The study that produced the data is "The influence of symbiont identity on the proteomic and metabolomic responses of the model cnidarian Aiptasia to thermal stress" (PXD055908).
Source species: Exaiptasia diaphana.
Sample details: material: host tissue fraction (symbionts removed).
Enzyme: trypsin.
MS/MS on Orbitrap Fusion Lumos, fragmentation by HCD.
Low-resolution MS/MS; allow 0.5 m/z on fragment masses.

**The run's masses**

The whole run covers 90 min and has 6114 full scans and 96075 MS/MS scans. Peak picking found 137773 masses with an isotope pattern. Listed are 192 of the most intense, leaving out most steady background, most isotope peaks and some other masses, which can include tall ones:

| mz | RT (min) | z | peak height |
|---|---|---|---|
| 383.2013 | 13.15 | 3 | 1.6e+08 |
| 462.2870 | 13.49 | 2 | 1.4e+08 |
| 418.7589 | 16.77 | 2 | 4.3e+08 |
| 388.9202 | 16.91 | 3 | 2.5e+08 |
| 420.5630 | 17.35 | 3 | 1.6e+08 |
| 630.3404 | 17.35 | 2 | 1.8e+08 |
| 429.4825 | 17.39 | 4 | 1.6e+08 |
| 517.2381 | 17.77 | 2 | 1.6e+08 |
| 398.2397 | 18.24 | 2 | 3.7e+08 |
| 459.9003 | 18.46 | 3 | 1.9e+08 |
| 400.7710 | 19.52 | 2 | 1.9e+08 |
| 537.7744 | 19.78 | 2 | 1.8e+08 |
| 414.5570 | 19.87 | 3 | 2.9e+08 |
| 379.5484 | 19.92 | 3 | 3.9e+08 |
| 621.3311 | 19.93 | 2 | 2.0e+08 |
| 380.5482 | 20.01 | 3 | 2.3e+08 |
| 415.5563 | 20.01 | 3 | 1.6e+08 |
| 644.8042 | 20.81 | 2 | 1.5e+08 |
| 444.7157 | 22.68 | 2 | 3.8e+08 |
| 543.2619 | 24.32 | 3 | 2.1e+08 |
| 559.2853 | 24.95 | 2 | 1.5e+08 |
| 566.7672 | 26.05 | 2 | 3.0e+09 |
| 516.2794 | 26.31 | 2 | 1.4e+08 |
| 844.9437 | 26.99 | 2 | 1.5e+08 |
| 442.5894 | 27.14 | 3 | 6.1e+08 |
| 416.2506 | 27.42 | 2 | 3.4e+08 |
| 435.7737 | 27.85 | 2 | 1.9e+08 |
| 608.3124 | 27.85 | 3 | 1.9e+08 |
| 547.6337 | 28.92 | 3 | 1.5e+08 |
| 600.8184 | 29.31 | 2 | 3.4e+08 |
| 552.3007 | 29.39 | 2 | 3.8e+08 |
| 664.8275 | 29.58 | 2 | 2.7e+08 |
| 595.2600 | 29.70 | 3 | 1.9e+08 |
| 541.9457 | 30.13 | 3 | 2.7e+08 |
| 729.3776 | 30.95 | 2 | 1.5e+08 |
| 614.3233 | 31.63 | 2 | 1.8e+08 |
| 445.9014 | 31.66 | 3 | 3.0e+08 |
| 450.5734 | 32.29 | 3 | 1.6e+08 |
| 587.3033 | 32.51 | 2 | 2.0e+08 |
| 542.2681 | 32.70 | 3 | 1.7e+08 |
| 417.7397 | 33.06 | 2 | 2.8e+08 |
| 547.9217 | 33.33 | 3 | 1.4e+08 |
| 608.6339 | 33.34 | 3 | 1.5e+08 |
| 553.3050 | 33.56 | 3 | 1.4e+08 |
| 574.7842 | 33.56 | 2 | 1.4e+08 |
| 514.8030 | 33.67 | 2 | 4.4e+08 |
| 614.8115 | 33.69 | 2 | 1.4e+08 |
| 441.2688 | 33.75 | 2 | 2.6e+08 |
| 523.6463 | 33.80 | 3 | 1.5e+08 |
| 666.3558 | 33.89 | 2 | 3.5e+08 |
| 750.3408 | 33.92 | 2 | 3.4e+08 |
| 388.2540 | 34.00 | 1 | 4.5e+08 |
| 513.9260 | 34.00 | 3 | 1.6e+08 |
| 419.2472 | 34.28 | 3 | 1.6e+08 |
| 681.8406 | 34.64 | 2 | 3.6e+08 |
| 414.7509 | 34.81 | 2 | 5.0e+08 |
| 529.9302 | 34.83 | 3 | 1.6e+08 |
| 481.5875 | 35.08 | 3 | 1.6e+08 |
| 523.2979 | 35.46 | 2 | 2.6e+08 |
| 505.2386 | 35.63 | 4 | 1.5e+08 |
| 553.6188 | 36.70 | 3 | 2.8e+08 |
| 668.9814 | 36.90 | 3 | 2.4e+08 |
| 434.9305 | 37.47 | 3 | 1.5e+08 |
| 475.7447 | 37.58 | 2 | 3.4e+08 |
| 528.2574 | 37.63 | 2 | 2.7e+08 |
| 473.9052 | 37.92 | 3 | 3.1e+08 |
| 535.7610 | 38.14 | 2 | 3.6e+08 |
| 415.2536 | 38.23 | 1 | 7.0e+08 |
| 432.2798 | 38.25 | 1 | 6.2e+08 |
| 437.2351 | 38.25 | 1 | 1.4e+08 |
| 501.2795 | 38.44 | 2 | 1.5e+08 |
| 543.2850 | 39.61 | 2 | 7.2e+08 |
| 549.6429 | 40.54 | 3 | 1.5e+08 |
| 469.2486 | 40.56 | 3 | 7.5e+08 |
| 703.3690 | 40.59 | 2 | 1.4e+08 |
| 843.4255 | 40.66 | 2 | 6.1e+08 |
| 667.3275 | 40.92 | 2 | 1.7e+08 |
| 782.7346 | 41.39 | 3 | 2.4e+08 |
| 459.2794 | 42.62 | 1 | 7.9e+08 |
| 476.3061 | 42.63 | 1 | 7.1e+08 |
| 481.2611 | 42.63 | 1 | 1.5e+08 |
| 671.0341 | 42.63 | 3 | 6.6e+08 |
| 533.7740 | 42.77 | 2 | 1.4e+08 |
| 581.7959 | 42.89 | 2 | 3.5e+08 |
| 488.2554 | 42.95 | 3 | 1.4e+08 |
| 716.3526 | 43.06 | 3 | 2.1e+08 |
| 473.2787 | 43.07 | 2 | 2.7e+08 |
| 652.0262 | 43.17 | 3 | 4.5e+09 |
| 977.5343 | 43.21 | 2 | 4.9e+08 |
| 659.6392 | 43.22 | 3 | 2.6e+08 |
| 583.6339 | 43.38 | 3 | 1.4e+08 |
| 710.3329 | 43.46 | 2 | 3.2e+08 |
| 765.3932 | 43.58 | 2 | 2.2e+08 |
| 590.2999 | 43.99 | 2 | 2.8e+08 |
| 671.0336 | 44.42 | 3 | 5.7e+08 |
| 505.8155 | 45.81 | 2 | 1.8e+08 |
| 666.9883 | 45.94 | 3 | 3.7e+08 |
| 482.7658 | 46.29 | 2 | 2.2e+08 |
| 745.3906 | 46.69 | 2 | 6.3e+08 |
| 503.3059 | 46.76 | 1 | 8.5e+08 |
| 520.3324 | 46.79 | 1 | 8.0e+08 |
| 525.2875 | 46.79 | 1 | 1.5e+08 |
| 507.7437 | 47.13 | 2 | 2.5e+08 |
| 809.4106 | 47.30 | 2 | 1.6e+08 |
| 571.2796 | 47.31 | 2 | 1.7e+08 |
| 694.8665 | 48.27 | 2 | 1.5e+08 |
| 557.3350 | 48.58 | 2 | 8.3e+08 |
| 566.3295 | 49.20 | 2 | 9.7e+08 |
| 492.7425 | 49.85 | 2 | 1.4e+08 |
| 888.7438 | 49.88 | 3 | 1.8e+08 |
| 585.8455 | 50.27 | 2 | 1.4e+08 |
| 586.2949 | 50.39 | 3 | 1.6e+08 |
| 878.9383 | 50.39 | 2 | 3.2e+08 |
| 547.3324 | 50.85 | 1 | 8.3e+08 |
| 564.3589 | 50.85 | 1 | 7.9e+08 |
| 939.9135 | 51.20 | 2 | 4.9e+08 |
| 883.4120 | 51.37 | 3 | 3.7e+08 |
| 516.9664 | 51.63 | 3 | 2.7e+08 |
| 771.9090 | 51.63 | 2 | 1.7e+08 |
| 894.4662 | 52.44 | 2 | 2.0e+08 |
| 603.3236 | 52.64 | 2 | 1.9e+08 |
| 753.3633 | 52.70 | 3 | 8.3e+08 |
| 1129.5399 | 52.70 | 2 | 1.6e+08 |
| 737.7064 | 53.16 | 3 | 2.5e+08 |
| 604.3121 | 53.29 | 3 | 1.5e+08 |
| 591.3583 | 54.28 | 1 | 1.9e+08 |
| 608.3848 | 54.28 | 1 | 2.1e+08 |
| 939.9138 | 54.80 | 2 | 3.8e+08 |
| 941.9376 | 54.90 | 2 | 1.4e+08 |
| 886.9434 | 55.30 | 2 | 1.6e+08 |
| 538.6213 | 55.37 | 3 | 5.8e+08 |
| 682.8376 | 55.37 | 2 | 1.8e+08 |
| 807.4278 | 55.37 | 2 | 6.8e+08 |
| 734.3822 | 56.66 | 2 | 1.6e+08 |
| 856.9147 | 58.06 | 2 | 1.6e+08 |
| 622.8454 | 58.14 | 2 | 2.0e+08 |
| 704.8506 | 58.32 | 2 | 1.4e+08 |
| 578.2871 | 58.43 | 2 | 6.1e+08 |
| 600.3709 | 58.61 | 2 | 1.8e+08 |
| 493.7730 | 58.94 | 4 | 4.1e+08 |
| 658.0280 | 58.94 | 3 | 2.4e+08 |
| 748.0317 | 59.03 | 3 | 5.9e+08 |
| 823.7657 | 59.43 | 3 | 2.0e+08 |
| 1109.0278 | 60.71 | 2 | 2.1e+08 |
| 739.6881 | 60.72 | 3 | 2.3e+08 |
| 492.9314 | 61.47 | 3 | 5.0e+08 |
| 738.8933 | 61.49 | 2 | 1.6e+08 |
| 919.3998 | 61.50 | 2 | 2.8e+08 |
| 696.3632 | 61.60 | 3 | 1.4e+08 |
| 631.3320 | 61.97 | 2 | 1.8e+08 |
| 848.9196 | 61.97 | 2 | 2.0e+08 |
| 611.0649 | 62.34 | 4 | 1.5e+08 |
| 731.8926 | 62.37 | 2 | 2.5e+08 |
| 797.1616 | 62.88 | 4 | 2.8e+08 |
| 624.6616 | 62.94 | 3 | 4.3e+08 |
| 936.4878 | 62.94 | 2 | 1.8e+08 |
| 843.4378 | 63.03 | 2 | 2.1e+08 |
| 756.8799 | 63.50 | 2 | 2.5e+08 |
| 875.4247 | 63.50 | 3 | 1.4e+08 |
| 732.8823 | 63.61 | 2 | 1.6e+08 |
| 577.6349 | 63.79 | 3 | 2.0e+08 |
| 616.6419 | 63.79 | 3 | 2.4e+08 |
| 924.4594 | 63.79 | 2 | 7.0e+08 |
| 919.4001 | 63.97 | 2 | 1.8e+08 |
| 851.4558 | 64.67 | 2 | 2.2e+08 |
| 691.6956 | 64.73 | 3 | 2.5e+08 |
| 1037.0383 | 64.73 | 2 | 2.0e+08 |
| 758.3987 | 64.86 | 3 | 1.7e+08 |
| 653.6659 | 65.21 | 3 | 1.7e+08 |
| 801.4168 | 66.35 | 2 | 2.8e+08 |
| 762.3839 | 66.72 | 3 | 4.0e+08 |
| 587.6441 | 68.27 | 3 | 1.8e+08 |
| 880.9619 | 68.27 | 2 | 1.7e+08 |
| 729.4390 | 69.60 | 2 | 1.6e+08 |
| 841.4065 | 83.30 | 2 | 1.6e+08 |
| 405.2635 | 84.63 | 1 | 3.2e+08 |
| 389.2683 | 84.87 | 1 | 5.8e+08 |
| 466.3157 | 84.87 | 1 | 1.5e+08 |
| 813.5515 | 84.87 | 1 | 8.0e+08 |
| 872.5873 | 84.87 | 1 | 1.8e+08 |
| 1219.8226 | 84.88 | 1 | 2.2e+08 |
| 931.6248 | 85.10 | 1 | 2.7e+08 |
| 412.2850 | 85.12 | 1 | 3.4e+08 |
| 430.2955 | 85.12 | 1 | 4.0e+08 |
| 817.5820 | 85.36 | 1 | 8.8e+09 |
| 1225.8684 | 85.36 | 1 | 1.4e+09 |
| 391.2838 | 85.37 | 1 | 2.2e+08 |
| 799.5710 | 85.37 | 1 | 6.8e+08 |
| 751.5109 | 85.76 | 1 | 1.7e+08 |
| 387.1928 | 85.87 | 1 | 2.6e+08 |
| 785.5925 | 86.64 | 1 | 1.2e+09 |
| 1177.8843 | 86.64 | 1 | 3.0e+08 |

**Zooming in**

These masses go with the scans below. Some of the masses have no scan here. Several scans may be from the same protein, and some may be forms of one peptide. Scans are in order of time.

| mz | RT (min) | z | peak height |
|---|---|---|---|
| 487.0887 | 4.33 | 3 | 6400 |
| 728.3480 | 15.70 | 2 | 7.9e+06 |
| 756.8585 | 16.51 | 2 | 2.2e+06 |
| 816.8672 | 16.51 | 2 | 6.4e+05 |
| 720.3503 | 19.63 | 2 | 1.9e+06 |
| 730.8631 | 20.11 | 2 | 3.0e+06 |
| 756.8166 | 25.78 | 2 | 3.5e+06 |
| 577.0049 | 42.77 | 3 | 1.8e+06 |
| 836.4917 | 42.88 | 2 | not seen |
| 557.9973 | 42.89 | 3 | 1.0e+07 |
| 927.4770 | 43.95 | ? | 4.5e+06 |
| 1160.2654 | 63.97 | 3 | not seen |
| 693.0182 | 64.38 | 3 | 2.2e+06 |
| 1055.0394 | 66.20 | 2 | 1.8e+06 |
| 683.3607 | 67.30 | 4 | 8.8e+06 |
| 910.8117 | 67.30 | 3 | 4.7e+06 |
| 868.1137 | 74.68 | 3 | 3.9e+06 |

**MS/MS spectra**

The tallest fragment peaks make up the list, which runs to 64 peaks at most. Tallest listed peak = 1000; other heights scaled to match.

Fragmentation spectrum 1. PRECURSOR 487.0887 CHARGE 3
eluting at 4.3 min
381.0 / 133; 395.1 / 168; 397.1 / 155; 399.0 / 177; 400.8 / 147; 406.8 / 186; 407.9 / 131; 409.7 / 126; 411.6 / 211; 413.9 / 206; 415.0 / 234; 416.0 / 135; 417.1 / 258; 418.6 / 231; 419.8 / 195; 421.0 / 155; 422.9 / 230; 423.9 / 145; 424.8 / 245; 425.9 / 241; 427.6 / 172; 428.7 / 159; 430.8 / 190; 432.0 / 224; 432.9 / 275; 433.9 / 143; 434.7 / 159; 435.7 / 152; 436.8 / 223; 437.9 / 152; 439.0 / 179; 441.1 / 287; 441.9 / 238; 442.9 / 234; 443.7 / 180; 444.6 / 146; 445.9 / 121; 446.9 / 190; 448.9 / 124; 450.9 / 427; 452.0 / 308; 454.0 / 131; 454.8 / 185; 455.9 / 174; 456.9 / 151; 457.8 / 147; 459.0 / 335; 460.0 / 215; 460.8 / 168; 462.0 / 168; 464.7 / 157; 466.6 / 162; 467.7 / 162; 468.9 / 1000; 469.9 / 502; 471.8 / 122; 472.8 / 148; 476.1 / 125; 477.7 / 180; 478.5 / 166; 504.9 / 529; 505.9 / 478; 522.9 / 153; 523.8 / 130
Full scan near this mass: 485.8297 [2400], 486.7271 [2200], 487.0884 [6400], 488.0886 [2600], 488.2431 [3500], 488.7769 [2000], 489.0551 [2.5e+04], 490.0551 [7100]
Fragment annotation: none
Suggested sequence: no reliable match

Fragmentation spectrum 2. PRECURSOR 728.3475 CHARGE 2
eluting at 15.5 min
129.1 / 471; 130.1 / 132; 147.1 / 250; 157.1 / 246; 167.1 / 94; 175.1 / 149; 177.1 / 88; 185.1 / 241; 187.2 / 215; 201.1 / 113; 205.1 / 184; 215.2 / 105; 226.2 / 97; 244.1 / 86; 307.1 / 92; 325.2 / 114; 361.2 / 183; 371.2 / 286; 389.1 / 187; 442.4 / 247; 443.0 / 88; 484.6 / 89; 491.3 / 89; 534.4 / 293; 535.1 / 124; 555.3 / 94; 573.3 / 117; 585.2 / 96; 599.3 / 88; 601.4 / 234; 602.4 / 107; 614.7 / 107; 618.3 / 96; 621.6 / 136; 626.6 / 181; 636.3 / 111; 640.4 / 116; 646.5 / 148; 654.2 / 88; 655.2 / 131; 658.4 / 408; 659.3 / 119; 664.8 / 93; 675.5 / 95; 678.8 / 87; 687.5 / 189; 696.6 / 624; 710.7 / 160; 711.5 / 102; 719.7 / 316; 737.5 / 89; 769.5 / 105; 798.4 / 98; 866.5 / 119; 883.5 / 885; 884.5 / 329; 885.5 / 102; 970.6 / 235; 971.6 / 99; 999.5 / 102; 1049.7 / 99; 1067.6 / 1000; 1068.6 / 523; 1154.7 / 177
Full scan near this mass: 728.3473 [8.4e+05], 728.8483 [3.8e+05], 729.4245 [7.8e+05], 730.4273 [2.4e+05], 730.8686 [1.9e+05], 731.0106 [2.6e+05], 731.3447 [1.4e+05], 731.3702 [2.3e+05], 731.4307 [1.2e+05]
Fragment annotation:
147.1 y1 +K
601.4 y6
658.4 y7 +G
883.5 y9 +PQ
442.4 y9²⁺
970.6 y10 +S
1067.6 y11 +P
534.4 y11²⁺
1154.7 y12 +S
626.6 y13²⁺ +P
205.1 b2 +M(ox)G
389.1 b4 +PS
573.3 b6 +PS
798.4 b8 +PQ
129.1 y1-H2O
640.4 y7-H2O
769.5 y8-NH3
866.5 y9-NH3
187.2 b2-H2O
371.2 b4-H2O
555.3 b6-H2O
177.1 a2
361.2 a4
719.7 prec-H2O²⁺
602.4 y6 isotope
659.3 y7 isotope
884.5 y9 isotope
971.6 y10 isotope
1068.6 y11 isotope
Suggested sequence: M(ox)GPSPSPQGPGSNVK, probability 99%

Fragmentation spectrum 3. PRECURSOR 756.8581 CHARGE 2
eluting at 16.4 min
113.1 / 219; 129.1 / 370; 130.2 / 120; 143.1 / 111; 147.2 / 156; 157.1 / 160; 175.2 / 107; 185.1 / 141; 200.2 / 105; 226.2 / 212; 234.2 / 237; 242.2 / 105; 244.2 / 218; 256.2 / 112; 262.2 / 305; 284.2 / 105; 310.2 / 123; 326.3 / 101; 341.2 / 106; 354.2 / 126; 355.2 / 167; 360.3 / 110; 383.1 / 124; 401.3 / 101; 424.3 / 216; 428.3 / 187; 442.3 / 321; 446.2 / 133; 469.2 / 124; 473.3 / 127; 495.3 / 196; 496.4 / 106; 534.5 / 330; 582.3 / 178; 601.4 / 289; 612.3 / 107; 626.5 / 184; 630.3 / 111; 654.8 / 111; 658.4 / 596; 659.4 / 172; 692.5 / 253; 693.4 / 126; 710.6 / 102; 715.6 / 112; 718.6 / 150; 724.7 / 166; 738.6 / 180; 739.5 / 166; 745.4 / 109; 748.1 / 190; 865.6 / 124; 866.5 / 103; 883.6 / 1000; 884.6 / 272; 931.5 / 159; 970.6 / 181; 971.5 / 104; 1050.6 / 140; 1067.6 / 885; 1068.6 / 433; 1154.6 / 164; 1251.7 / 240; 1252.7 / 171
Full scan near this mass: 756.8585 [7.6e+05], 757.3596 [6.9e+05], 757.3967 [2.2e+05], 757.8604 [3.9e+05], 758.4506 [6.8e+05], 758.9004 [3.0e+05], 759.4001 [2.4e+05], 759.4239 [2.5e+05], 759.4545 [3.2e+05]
Compared with scan 2, this peptide measures about 57.02 Da heavier. Shared peaks include scan 2's y7, y9, y9²⁺, y10, y11, y11²⁺, y12 and y13²⁺. Moved by the same mass: scan 2's b2 to 262.2, b4 to 446.2, b6 to 630.3.
Fragment annotation:
147.2 y1 +K
360.3 y3 +NV
601.4 y6 +PGS
658.4 y7 +G
883.6 y9 +PQ
442.3 y9²⁺
970.6 y10 +S
1067.6 y11 +P
534.5 y11²⁺
1154.6 y12 +S
1251.7 y13 +P
626.5 y13²⁺
262.2 b2 +(cam)-M(ox)G
446.2 b4 +PS
630.3 b6 +PS
129.1 y1-H2O
1050.6 y11-NH3
244.2 b2-H2O
341.2 b3-H2O
428.3 b4-H2O
612.3 b6-H2O
234.2 a2
748.1 prec-H2O²⁺
659.4 y7 isotope
884.6 y9 isotope
971.5 y10 isotope
1068.6 y11 isotope
1252.7 y13 isotope
Suggested sequence: (cam)-M(ox)GPSPSPQGPGSNVK, probability 85%

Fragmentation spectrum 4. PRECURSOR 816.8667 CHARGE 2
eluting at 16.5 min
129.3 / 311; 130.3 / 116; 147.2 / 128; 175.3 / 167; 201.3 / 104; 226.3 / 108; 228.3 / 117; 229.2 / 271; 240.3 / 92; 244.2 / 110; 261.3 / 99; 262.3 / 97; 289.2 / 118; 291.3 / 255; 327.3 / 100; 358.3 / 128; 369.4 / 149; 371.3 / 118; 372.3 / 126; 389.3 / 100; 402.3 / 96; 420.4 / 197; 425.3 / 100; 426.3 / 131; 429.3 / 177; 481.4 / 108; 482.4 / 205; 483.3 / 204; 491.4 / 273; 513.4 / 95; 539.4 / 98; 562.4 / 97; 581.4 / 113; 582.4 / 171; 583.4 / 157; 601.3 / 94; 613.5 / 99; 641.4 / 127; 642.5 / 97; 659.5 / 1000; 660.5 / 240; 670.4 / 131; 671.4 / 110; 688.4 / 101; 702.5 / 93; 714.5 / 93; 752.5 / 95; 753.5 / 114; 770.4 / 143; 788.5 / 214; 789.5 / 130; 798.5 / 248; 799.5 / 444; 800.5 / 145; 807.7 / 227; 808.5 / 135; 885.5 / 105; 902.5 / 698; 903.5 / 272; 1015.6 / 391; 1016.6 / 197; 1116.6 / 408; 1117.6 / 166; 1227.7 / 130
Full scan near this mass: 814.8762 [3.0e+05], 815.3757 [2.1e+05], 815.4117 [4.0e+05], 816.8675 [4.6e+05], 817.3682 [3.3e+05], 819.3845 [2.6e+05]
Fragment annotation:
147.2 y1 +K
291.3 y3 +GS
420.4 y4 +E
491.4 y5 +A
562.4 y6 +A
659.5 y7 +P
788.5 y8 +E
902.5 y9 +N
1015.6 y10 +I
1116.6 y11 +T
229.2 b3 +GNG
389.3 b4 +C(cam)
129.3 y1-H2O
402.3 y4-H2O
641.4 y7-H2O
885.5 y9-NH3
1227.7 y12-NH3
371.3 b4-H2O
372.3 b4-NH3
601.3 b6-NH3
714.5 b7-NH3
201.3 a3
660.5 y7 isotope
789.5 y8 isotope
903.5 y9 isotope
1016.6 y10 isotope
1117.6 y11 isotope
Suggested sequence: GNGC(cam)QTINEPAAEGSK, probability 99%

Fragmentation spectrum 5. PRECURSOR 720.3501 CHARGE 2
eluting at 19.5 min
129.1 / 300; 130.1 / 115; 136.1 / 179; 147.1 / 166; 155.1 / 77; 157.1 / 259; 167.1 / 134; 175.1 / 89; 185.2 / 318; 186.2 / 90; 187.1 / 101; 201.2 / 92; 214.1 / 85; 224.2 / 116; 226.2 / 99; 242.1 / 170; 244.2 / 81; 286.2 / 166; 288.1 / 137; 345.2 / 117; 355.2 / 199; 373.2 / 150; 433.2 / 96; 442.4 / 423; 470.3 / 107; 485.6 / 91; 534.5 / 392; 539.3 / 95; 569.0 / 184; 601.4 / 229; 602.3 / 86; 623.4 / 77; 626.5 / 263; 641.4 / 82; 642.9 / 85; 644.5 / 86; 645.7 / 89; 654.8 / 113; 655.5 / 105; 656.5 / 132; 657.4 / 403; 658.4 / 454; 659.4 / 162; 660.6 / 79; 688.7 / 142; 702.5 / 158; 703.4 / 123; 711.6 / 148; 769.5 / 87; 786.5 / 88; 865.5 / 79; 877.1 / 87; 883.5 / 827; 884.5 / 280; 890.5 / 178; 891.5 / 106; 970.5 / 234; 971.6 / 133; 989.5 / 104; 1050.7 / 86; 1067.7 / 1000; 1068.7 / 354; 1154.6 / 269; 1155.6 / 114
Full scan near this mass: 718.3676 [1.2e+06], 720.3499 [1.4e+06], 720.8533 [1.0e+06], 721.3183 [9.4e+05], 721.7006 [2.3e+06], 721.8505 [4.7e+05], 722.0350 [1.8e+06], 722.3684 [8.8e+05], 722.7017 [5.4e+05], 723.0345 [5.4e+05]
Compared with scan 2, the neutral mass is about 15.99 Da lighter. Shared peaks include scan 2's y7, y9, y9²⁺, y10, y11, y11²⁺, y12 and y13²⁺. Shifted by that mass: scan 2's b4 to 373.2.
Fragment annotation:
147.1 y1 +K
601.4 y6
658.4 y7 +G
786.5 y8 +Q
883.5 y9 +P
442.4 y9²⁺
970.5 y10 +S
1067.7 y11 +P
534.5 y11²⁺
1154.6 y12 +S
626.5 y13²⁺ +P
286.2 b3 +MGP
373.2 b4 +S
470.3 b5 +P
129.1 y1-H2O
641.4 y7-NH3
769.5 y8-NH3
865.5 y9-H2O
355.2 b4-H2O
539.3 b6-H2O
345.2 a4
711.6 prec-H2O²⁺
602.3 y6 isotope
659.4 y7 isotope
884.5 y9 isotope
971.6 y10 isotope
1068.7 y11 isotope
1155.6 y12 isotope
Suggested sequence: MGPSPSPQGPGSNVK, probability 99%

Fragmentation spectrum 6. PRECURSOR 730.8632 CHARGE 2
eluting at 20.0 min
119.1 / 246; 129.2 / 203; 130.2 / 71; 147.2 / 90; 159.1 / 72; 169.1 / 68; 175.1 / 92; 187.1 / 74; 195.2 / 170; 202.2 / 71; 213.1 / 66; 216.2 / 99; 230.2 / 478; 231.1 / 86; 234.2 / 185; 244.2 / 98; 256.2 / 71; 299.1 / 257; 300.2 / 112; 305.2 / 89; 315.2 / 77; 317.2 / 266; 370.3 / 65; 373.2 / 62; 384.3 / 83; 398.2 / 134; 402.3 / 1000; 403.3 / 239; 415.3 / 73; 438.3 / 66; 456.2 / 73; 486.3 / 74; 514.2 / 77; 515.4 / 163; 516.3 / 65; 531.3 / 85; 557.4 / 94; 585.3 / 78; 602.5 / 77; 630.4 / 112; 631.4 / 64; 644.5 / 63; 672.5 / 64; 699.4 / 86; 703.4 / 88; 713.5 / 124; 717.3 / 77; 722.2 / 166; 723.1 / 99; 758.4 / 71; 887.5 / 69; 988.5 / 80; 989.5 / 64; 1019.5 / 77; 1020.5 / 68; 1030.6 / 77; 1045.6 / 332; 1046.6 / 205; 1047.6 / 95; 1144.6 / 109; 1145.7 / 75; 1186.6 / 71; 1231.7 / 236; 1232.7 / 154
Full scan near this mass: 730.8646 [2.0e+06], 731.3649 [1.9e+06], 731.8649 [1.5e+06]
Fragment annotation:
147.2 y1 +K
234.2 y2 +S
305.2 y3 +A
402.3 y4 +P
515.4 y5 +I
630.4 y6 +D
758.4 y7 +Q
887.5 y8 +E
988.5 y9 +T
1045.6 y10 +G
1144.6 y11 +V
1231.7 y12 +S
230.2 b2 +TQ
317.2 b3 +S
703.4 b7
129.2 y1-H2O
216.2 y2-H2O
384.3 y4-H2O
213.1 b2-NH3
299.1 b3-H2O
398.2 b4-H2O
456.2 b5-NH3
557.4 b6-NH3
202.2 a2
722.2 prec-H2O²⁺
403.3 y4 isotope
516.3 y5 isotope
989.5 y9 isotope
1046.6 y10 isotope
1145.7 y11 isotope
1232.7 y12 isotope
Suggested sequence: TQSVGTEQDIPASK, probability 99%

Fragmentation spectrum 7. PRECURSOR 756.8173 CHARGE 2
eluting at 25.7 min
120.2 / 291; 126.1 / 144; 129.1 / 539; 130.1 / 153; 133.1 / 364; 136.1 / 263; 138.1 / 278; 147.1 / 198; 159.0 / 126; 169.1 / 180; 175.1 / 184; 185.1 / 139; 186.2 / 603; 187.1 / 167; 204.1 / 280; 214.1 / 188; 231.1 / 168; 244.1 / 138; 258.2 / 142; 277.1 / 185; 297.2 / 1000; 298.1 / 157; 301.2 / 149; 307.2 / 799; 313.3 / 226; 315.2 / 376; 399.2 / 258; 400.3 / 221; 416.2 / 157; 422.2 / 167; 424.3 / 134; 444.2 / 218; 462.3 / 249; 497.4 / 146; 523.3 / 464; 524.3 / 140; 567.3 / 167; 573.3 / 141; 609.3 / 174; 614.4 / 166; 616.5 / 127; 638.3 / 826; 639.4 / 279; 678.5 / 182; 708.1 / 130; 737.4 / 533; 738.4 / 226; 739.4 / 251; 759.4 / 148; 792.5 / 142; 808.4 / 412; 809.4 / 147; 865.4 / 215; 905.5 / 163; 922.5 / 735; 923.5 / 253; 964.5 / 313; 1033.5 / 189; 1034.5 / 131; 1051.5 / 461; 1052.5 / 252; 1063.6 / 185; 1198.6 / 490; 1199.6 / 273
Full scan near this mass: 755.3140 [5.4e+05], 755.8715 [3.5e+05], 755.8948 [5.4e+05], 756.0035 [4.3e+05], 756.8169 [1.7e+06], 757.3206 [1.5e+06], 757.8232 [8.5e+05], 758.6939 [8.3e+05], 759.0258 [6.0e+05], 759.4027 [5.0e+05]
Fragment annotation:
147.1 y1 +K
307.2 y2 +C(cam)
422.2 y3 +D
523.3 y4 +T
638.3 y5 +D
737.4 y6 +V
808.4 y7 +A
922.5 y8 +N
1051.5 y9 +E
1198.6 y10 +F
187.1 b2 +EG
315.2 b3 +Q
462.3 b4 +F
129.1 y1-H2O
905.5 y8-NH3
169.1 b2-H2O
297.2 b3-H2O
444.2 b4-H2O
573.3 b5-H2O
759.4 b7-NH3
159.0 a2
120.2 Imm-F
524.3 y4 isotope
639.4 y5 isotope
738.4 y6 isotope
809.4 y7 isotope
923.5 y8 isotope
1052.5 y9 isotope
1199.6 y10 isotope
Suggested sequence: EGQFENAVDTDC(cam)K, probability 99%

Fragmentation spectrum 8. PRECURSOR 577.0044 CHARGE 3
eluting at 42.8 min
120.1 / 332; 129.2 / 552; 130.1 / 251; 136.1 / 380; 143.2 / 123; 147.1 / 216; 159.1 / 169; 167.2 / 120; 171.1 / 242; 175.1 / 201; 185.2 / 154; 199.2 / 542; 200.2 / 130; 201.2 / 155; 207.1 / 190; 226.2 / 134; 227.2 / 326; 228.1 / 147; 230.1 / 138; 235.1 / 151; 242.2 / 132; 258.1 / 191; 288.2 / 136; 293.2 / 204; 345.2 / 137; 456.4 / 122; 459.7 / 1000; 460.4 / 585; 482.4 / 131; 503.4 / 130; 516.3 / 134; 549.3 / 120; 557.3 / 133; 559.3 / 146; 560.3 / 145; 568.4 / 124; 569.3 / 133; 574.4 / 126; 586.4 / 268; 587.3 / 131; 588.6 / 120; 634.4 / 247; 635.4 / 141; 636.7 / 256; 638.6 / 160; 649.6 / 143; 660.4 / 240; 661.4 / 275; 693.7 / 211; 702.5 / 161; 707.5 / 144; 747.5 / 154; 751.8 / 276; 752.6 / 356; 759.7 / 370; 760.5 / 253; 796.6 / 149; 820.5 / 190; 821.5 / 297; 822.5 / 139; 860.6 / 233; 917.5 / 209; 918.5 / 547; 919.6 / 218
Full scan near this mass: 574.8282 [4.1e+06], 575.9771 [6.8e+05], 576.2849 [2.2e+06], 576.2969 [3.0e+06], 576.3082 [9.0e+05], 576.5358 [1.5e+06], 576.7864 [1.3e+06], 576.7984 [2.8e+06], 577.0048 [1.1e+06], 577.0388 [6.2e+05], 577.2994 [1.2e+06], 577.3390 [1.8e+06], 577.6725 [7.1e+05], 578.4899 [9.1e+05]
Fragment annotation:
147.1 y1 +K
586.4 y6
796.6 y8 +PI
638.6 y12²⁺
702.5 y13²⁺ +Q
227.2 b2 +LL
129.2 y1-H2O
230.1 y2-H2O
569.3 y6-NH3
199.2 a2
587.3 y6 isotope
Suggested sequence: LLVQVGH(cam)EPIPAVATK, probability 50%; alternatively LLVQVGHE(cam)PIPAVATK, probability 20%

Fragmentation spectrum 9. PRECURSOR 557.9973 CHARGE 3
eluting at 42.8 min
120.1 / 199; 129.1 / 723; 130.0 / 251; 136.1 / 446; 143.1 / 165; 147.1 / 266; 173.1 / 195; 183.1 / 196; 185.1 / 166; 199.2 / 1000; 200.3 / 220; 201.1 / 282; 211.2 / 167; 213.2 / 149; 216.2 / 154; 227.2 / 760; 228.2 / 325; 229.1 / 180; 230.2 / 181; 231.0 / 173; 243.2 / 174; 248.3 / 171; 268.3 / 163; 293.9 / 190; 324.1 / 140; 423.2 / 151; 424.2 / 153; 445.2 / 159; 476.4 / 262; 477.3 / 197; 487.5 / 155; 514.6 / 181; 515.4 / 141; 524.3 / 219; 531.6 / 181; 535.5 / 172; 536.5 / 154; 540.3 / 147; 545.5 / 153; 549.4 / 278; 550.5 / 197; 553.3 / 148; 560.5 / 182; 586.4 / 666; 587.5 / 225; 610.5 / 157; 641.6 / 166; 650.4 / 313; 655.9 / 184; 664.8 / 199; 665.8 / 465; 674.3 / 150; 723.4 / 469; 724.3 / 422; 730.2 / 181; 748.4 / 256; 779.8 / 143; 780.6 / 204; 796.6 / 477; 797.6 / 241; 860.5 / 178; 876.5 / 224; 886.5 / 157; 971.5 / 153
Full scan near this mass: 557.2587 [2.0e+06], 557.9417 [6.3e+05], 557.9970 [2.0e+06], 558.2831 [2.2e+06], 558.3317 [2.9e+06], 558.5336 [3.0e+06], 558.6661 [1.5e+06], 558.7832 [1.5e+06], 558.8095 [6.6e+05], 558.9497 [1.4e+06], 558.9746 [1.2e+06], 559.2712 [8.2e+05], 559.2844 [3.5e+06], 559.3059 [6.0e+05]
Fragment annotation:
147.1 y1 +K
248.3 y2 +T
586.4 y6
293.9 y6²⁺
796.6 y8 +PI
560.5 y11²⁺ +GHE
723.4 y14²⁺ +VQV
227.2 b2 +LL
553.3 b5 +VQV
876.5 b8 +GHE
487.5 b9²⁺ +P
129.1 y1-H2O
230.2 y2-H2O
199.2 a2
587.5 y6 isotope
797.6 y8 isotope
Suggested sequence: LLVQVGHEPIPAVATK, probability 99%

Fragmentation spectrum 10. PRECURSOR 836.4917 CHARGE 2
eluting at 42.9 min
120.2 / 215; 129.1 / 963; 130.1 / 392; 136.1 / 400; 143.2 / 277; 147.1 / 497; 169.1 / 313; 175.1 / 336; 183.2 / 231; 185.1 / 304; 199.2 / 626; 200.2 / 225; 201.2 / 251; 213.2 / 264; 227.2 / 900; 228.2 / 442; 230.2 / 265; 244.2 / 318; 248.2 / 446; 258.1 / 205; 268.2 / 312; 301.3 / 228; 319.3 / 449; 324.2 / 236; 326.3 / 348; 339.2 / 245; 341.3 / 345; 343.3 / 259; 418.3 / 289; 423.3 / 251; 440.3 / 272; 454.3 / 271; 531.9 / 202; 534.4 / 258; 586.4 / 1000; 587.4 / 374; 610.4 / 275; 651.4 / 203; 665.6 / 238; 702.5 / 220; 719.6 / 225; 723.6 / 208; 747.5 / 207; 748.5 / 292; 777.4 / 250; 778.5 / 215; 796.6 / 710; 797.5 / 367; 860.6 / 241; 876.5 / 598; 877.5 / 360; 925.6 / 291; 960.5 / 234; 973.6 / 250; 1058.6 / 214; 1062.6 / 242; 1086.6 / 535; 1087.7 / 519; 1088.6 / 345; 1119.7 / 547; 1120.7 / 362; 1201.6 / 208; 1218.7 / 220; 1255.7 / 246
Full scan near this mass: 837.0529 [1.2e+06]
The same neutral mass as scan 9, at another charge and at about the same time. Shared peaks include scan 9's b2, b8, y1, y2, y6, y8 and y14²⁺.
Fragment annotation:
147.1 y1 +K
248.2 y2 +T
319.3 y3 +A
418.3 y4 +V
586.4 y6 +PA
796.6 y8 +PI
925.6 y9 +E
1062.6 y10 +H
531.9 y10²⁺
1119.7 y11 +G
1218.7 y12 +V
723.6 y14²⁺ +VQ
227.2 b2 +LL
326.3 b3 +V
454.3 b4 +Q
610.4 b6 +VG
747.5 b7 +H
876.5 b8 +E
973.6 b9 +P
1086.6 b10 +I
129.1 y1-H2O
230.2 y2-H2O
301.3 y3-H2O
1201.6 y12-NH3
199.2 a2
719.6 a7
587.4 y6 isotope
797.5 y8 isotope
877.5 b8 isotope
1120.7 y11 isotope
Suggested sequence: LLVQVGHEPIPAVATK, probability 99%

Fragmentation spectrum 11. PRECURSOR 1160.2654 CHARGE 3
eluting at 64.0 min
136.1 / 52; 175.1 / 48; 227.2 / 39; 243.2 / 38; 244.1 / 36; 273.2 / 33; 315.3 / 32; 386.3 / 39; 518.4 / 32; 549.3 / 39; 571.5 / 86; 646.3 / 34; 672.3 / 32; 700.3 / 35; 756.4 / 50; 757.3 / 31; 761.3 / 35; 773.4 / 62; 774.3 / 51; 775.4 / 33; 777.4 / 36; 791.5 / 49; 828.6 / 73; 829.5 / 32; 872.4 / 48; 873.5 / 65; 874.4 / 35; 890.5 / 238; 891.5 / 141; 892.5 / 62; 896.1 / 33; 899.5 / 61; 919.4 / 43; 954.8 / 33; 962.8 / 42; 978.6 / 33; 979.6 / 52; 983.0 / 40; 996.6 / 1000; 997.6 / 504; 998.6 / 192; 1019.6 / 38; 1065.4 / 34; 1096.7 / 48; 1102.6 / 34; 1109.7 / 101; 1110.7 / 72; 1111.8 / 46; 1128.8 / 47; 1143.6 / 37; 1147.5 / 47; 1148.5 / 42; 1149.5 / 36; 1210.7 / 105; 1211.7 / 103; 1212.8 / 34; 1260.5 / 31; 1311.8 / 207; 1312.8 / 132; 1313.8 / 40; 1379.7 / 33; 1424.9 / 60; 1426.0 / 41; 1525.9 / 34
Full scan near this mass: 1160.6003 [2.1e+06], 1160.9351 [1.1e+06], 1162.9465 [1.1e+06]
Fragment annotation:
175.1 y1 +R
571.5 y5
828.6 y8 +GAE
996.6 y10 +PA
1109.7 y11 +I
1210.7 y12 +T
1311.8 y13 +T
1424.9 y14 +I
1525.9 y15 +T
315.3 b3 +ISN
386.3 b4 +A
549.3 b5 +Y
791.5 b7 +NK
890.5 b8 +V
1102.6 b10 +PD
1379.7 b12 +YN
978.6 y10-H2O
979.6 y10-NH3
646.3 b6-NH3
773.4 b7-H2O
872.4 b8-H2O
873.5 b8-NH3
136.1 Imm-Y
829.5 y8 isotope
874.4 b8-NH3 isotope
891.5 b8 isotope
997.6 y10 isotope
1110.7 y11 isotope
1312.8 y13 isotope
1426.0 y14 isotope
Suggested sequence: ISNAYNKVPDYNGPEYQTITTIPAGAEGILIR, probability 99%

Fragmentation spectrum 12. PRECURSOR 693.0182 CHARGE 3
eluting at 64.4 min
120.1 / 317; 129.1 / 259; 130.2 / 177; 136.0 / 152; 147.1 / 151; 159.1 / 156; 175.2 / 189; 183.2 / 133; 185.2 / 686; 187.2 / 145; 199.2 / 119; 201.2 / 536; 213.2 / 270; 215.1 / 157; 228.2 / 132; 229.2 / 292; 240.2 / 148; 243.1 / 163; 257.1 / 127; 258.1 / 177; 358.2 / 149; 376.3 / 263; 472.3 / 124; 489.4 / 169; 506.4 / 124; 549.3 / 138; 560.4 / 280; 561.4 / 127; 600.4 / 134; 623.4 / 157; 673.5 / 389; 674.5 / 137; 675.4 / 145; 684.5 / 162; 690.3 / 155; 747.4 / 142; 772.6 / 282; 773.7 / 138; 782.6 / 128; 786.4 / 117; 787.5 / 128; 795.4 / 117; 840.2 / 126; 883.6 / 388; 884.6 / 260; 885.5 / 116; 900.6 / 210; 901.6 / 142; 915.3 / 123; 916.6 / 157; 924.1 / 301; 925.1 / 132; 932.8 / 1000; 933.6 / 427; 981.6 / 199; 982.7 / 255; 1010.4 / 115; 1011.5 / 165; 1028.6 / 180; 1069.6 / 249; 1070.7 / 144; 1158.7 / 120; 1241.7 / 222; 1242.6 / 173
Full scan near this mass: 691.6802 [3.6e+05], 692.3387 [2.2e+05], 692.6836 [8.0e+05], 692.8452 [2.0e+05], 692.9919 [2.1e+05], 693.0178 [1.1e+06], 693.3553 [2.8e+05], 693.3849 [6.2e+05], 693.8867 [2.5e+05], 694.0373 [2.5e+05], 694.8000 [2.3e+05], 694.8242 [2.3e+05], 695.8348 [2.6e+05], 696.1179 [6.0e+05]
Fragment annotation:
175.2 y1 +R
201.2 y3²⁺ +LL
472.3 y4 +A
600.4 y5 +Q
786.4 y6 +W
883.6 y7 +P
1069.6 y8 +W
1241.7 y10 +GD
782.6 y13²⁺ +ANH
840.2 y14²⁺ +D
932.8 y17²⁺ +GGA
213.2 b2 +IV
185.2 a2
159.1 Imm-W
884.6 y7 isotope
1070.7 y8 isotope
1242.6 y10 isotope
Suggested sequence: IVGGADANHGDWPWQALLR via the M+1 peak, probability 98%

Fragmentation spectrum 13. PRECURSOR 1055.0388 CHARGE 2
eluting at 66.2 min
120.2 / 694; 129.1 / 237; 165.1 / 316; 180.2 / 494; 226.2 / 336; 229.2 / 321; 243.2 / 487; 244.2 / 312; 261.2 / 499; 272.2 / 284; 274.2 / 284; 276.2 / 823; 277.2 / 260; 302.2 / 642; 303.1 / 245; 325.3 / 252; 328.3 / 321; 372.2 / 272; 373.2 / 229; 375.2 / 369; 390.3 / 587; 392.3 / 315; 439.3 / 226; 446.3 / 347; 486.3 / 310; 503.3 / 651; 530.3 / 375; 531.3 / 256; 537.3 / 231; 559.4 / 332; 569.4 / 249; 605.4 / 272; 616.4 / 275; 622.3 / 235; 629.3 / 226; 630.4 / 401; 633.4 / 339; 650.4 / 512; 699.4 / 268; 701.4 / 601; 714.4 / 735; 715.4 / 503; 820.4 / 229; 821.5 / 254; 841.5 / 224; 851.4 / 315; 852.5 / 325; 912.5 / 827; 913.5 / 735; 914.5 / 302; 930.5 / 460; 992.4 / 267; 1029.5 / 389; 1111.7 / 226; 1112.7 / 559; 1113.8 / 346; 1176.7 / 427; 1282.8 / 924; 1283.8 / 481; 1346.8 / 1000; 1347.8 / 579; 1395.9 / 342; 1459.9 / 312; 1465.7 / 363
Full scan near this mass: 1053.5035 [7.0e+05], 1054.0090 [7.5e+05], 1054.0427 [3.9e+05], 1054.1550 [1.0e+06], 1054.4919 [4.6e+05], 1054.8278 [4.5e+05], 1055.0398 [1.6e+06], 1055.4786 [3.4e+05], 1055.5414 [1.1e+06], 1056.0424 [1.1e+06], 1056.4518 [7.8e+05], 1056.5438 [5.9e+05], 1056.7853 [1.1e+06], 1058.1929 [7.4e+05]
Fragment annotation:
446.3 y4
559.4 y5 +L
630.4 y6 +A
701.4 y7 +A
930.5 y9 +ND
1029.5 y10 +V
1176.7 y11 +M(ox)
1346.8 y13 +GL
1459.9 y14 +I
261.2 b2 +LM(ox)
375.2 b3 +N
503.3 b4 +Q
650.4 b5 +F
820.4 b7 +IG
129.1 y1-H2O
243.2 b2-H2O
622.3 a5
120.2 Imm-F
1347.8 y13 isotope
Suggested sequence: LM(ox)NQFIGLM(ox)VNDAALDALK, probability 99%

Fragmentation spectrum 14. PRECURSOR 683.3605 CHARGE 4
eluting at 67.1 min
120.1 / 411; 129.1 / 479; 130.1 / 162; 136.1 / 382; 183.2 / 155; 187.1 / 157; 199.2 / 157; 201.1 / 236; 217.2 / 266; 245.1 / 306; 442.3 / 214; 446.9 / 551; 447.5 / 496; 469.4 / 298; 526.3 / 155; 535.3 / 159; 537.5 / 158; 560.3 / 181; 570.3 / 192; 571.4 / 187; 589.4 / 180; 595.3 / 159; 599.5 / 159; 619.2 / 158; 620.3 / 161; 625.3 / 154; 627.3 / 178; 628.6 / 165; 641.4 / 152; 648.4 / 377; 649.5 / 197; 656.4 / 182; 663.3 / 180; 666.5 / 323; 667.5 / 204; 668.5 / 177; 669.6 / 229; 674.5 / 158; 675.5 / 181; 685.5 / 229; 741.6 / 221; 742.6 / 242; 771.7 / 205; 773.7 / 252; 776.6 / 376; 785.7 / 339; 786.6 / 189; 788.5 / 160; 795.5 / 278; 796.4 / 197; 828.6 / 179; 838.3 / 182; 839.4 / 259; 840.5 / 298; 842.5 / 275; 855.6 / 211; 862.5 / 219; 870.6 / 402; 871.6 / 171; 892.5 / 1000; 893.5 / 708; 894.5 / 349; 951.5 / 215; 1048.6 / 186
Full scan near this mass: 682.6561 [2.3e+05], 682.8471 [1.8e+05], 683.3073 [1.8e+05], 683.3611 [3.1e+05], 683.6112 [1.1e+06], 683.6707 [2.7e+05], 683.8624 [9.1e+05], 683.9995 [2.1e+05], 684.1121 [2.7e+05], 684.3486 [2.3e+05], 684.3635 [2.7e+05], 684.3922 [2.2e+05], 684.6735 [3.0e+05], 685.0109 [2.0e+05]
Fragment annotation:
535.3 y5
648.4 y6 +L
795.5 y7 +F
892.5 y8 +P
446.9 y8²⁺
1048.6 y10 +GV
625.3 y12²⁺ +SL
442.3 b4
589.4 b5 +F
560.3 b10²⁺
785.7 b14²⁺
870.6 b16²⁺ +LG
129.1 y1-H2O
201.1 y2-NH3
776.6 b14-H2O²⁺
120.1 Imm-F
136.1 Imm-Y
649.5 y6 isotope
893.5 y8 isotope
Suggested sequence: KVVDFTTAKEYAESLGVPFLETSAK, probability 99%

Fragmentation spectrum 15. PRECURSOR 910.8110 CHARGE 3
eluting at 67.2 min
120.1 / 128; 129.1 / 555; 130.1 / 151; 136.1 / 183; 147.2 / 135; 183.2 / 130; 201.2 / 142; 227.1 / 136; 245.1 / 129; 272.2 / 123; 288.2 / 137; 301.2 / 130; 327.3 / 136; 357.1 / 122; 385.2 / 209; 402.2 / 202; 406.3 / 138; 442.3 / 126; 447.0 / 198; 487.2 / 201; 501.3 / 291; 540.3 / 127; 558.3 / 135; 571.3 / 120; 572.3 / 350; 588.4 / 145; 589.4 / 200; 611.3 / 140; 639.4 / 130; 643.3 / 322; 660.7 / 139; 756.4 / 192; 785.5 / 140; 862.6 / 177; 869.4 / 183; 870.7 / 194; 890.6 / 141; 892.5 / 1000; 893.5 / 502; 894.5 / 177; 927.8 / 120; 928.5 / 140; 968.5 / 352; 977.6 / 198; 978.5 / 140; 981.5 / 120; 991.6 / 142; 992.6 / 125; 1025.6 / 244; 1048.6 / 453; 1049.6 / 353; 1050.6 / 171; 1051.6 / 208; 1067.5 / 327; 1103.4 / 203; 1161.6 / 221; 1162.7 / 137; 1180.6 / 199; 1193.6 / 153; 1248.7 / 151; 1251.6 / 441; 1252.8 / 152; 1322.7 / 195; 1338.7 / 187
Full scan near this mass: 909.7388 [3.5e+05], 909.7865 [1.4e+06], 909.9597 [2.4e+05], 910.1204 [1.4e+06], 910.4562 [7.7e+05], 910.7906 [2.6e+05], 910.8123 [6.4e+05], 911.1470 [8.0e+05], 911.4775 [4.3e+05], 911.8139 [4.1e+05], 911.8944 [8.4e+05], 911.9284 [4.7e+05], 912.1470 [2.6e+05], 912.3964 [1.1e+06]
The same neutral mass as scan 14, in a different charge state and at about the same time. The peaks in common include that scan's b4, b5, b14²⁺, b16²⁺, y8, y8²⁺ and y10.
Fragment annotation:
147.2 y1 +K
406.3 y4 +TSA
892.5 y8
447.0 y8²⁺
991.6 y9 +V
1048.6 y10 +G
1161.6 y11 +L
1248.7 y12 +S
327.3 b3 +KVV
442.3 b4 +D
589.4 b5 +F
785.5 b14²⁺
870.7 b16²⁺ +LG
968.5 b18²⁺ +VP
129.1 y1-H2O
201.2 y2-NH3
288.2 y3-NH3
571.3 b5-H2O
572.3 b5-NH3
120.1 Imm-F
136.1 Imm-Y
893.5 y8 isotope
1049.6 y10 isotope
1162.7 y11 isotope
Suggested sequence: KVVDFTTAKEYAESLGVPFLETSAK, probability 99%

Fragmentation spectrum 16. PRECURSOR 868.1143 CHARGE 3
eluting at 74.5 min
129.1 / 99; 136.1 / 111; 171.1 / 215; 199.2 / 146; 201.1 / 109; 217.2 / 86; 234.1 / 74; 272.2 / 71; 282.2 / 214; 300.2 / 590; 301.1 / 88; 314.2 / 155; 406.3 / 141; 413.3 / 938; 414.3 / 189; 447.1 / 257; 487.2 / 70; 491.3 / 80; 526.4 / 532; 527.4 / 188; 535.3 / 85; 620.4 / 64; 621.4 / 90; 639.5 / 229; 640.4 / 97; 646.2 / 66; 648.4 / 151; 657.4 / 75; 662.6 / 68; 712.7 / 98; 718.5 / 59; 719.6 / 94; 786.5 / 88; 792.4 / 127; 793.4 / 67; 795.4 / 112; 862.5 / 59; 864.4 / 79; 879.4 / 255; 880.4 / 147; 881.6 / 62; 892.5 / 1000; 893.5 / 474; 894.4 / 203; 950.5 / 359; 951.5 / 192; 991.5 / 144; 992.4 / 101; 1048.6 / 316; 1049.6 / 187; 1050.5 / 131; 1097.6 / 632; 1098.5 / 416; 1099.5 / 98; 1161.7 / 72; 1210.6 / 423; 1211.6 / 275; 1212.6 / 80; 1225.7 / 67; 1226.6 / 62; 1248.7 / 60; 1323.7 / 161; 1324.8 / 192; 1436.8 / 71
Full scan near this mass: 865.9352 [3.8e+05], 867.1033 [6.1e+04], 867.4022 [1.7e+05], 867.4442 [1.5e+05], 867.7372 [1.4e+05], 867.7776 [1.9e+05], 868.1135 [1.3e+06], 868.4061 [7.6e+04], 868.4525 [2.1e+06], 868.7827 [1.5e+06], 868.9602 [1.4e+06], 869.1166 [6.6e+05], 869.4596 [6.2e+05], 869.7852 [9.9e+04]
Relative to scan 15, the neutral mass is about 128.09 Da lighter. Recurring here: that scan's y4, y8, y8²⁺, y10, y11 and y12. Moved by the same mass: scan 15's b3 to 199.2 (b2 here), b4 to 314.2 (b3 here).
Fragment annotation:
406.3 y4
535.3 y5 +E
648.4 y6 +L
795.4 y7 +F
892.5 y8 +P
447.1 y8²⁺
1048.6 y10 +GV
1161.7 y11 +L
1248.7 y12 +S
199.2 b2 +VV
314.2 b3 +D
1225.7 b11
129.1 y1-H2O
201.1 y2-NH3
171.1 a2
991.5 y9 or b9
136.1 Imm-Y
893.5 y8 isotope
1049.6 y10 isotope
1226.6 b11 isotope
Suggested sequence: VVDFTTAKEYAESLGVPFLETSAK, probability 99%

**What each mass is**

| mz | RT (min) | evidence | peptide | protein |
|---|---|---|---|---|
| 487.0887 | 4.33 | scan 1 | no label | - |
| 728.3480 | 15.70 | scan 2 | M(ox)GPSPSPQGPGSNVK | Uncharacterized protein (A0A913WW47) |
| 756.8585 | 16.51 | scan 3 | (cam)-M(ox)GPSPSPQGPGSNVK | Uncharacterized protein (A0A913WW47) |
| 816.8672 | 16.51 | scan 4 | GNGC(cam)QTINEPAAEGSK | Peptidase M12B domain-containing protein (A0A913XMS5) |
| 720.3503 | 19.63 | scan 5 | MGPSPSPQGPGSNVK | Uncharacterized protein (A0A913WW47) |
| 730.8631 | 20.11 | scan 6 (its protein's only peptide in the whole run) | TQSVGTEQDIPASK | Uncharacterized protein (A0A913YEL3) (rests on one peptide) |
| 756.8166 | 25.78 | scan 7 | EGQFENAVDTDC(cam)K | HSac2 domain-containing protein (A0A913YT91) |
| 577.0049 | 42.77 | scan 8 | LLVQVGH(cam)EPIPAVATK (uncertain) | Uncharacterized protein (A0A913YPJ2), if the peptide is right |
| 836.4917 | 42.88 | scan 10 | LLVQVGHEPIPAVATK | Uncharacterized protein (A0A913YPJ2) |
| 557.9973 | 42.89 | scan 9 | LLVQVGHEPIPAVATK | Uncharacterized protein (A0A913YPJ2) |
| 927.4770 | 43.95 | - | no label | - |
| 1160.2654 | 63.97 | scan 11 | ISNAYNKVPDYNGPEYQTITTIPAGAEGILIR | Peptidase M12B domain-containing protein (A0A913XMS5) |
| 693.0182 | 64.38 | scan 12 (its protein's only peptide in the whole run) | IVGGADANHGDWPWQALLR via the M+1 peak | Uncharacterized protein (A0A913YEL3) (rests on one peptide) |
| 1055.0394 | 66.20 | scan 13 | LM(ox)NQFIGLM(ox)VNDAALDALK | Uncharacterized protein (A0A913YPJ2) |
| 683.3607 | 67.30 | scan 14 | KVVDFTTAKEYAESLGVPFLETSAK | Uncharacterized protein (A0A913WW47) |
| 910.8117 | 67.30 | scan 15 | KVVDFTTAKEYAESLGVPFLETSAK | Uncharacterized protein (A0A913WW47) |
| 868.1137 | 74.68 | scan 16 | VVDFTTAKEYAESLGVPFLETSAK | Uncharacterized protein (A0A913WW47) |

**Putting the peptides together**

- Scans 2, 3, 5, 14, 15 and 16: 3 peptides of Uncharacterized protein (A0A913WW47). These scans cover residues 132-156 and 176-190 of its 206 residues.
- Scans 4 and 11: 2 peptides of Peptidase M12B domain-containing protein (A0A913XMS5). These scans cover residues 491-506 and 703-734 of its 963 residues.
- Scans 6 and 12: 2 peptides of Uncharacterized protein (A0A913YEL3). These scans cover residues 230-248 and 292-305 of its 933 residues.
- Scans 9, 10 and 13: 2 peptides of Uncharacterized protein (A0A913YPJ2). These scans cover residues 39-54 and 91-109 of its 296 residues. Scan 8 may belong here too.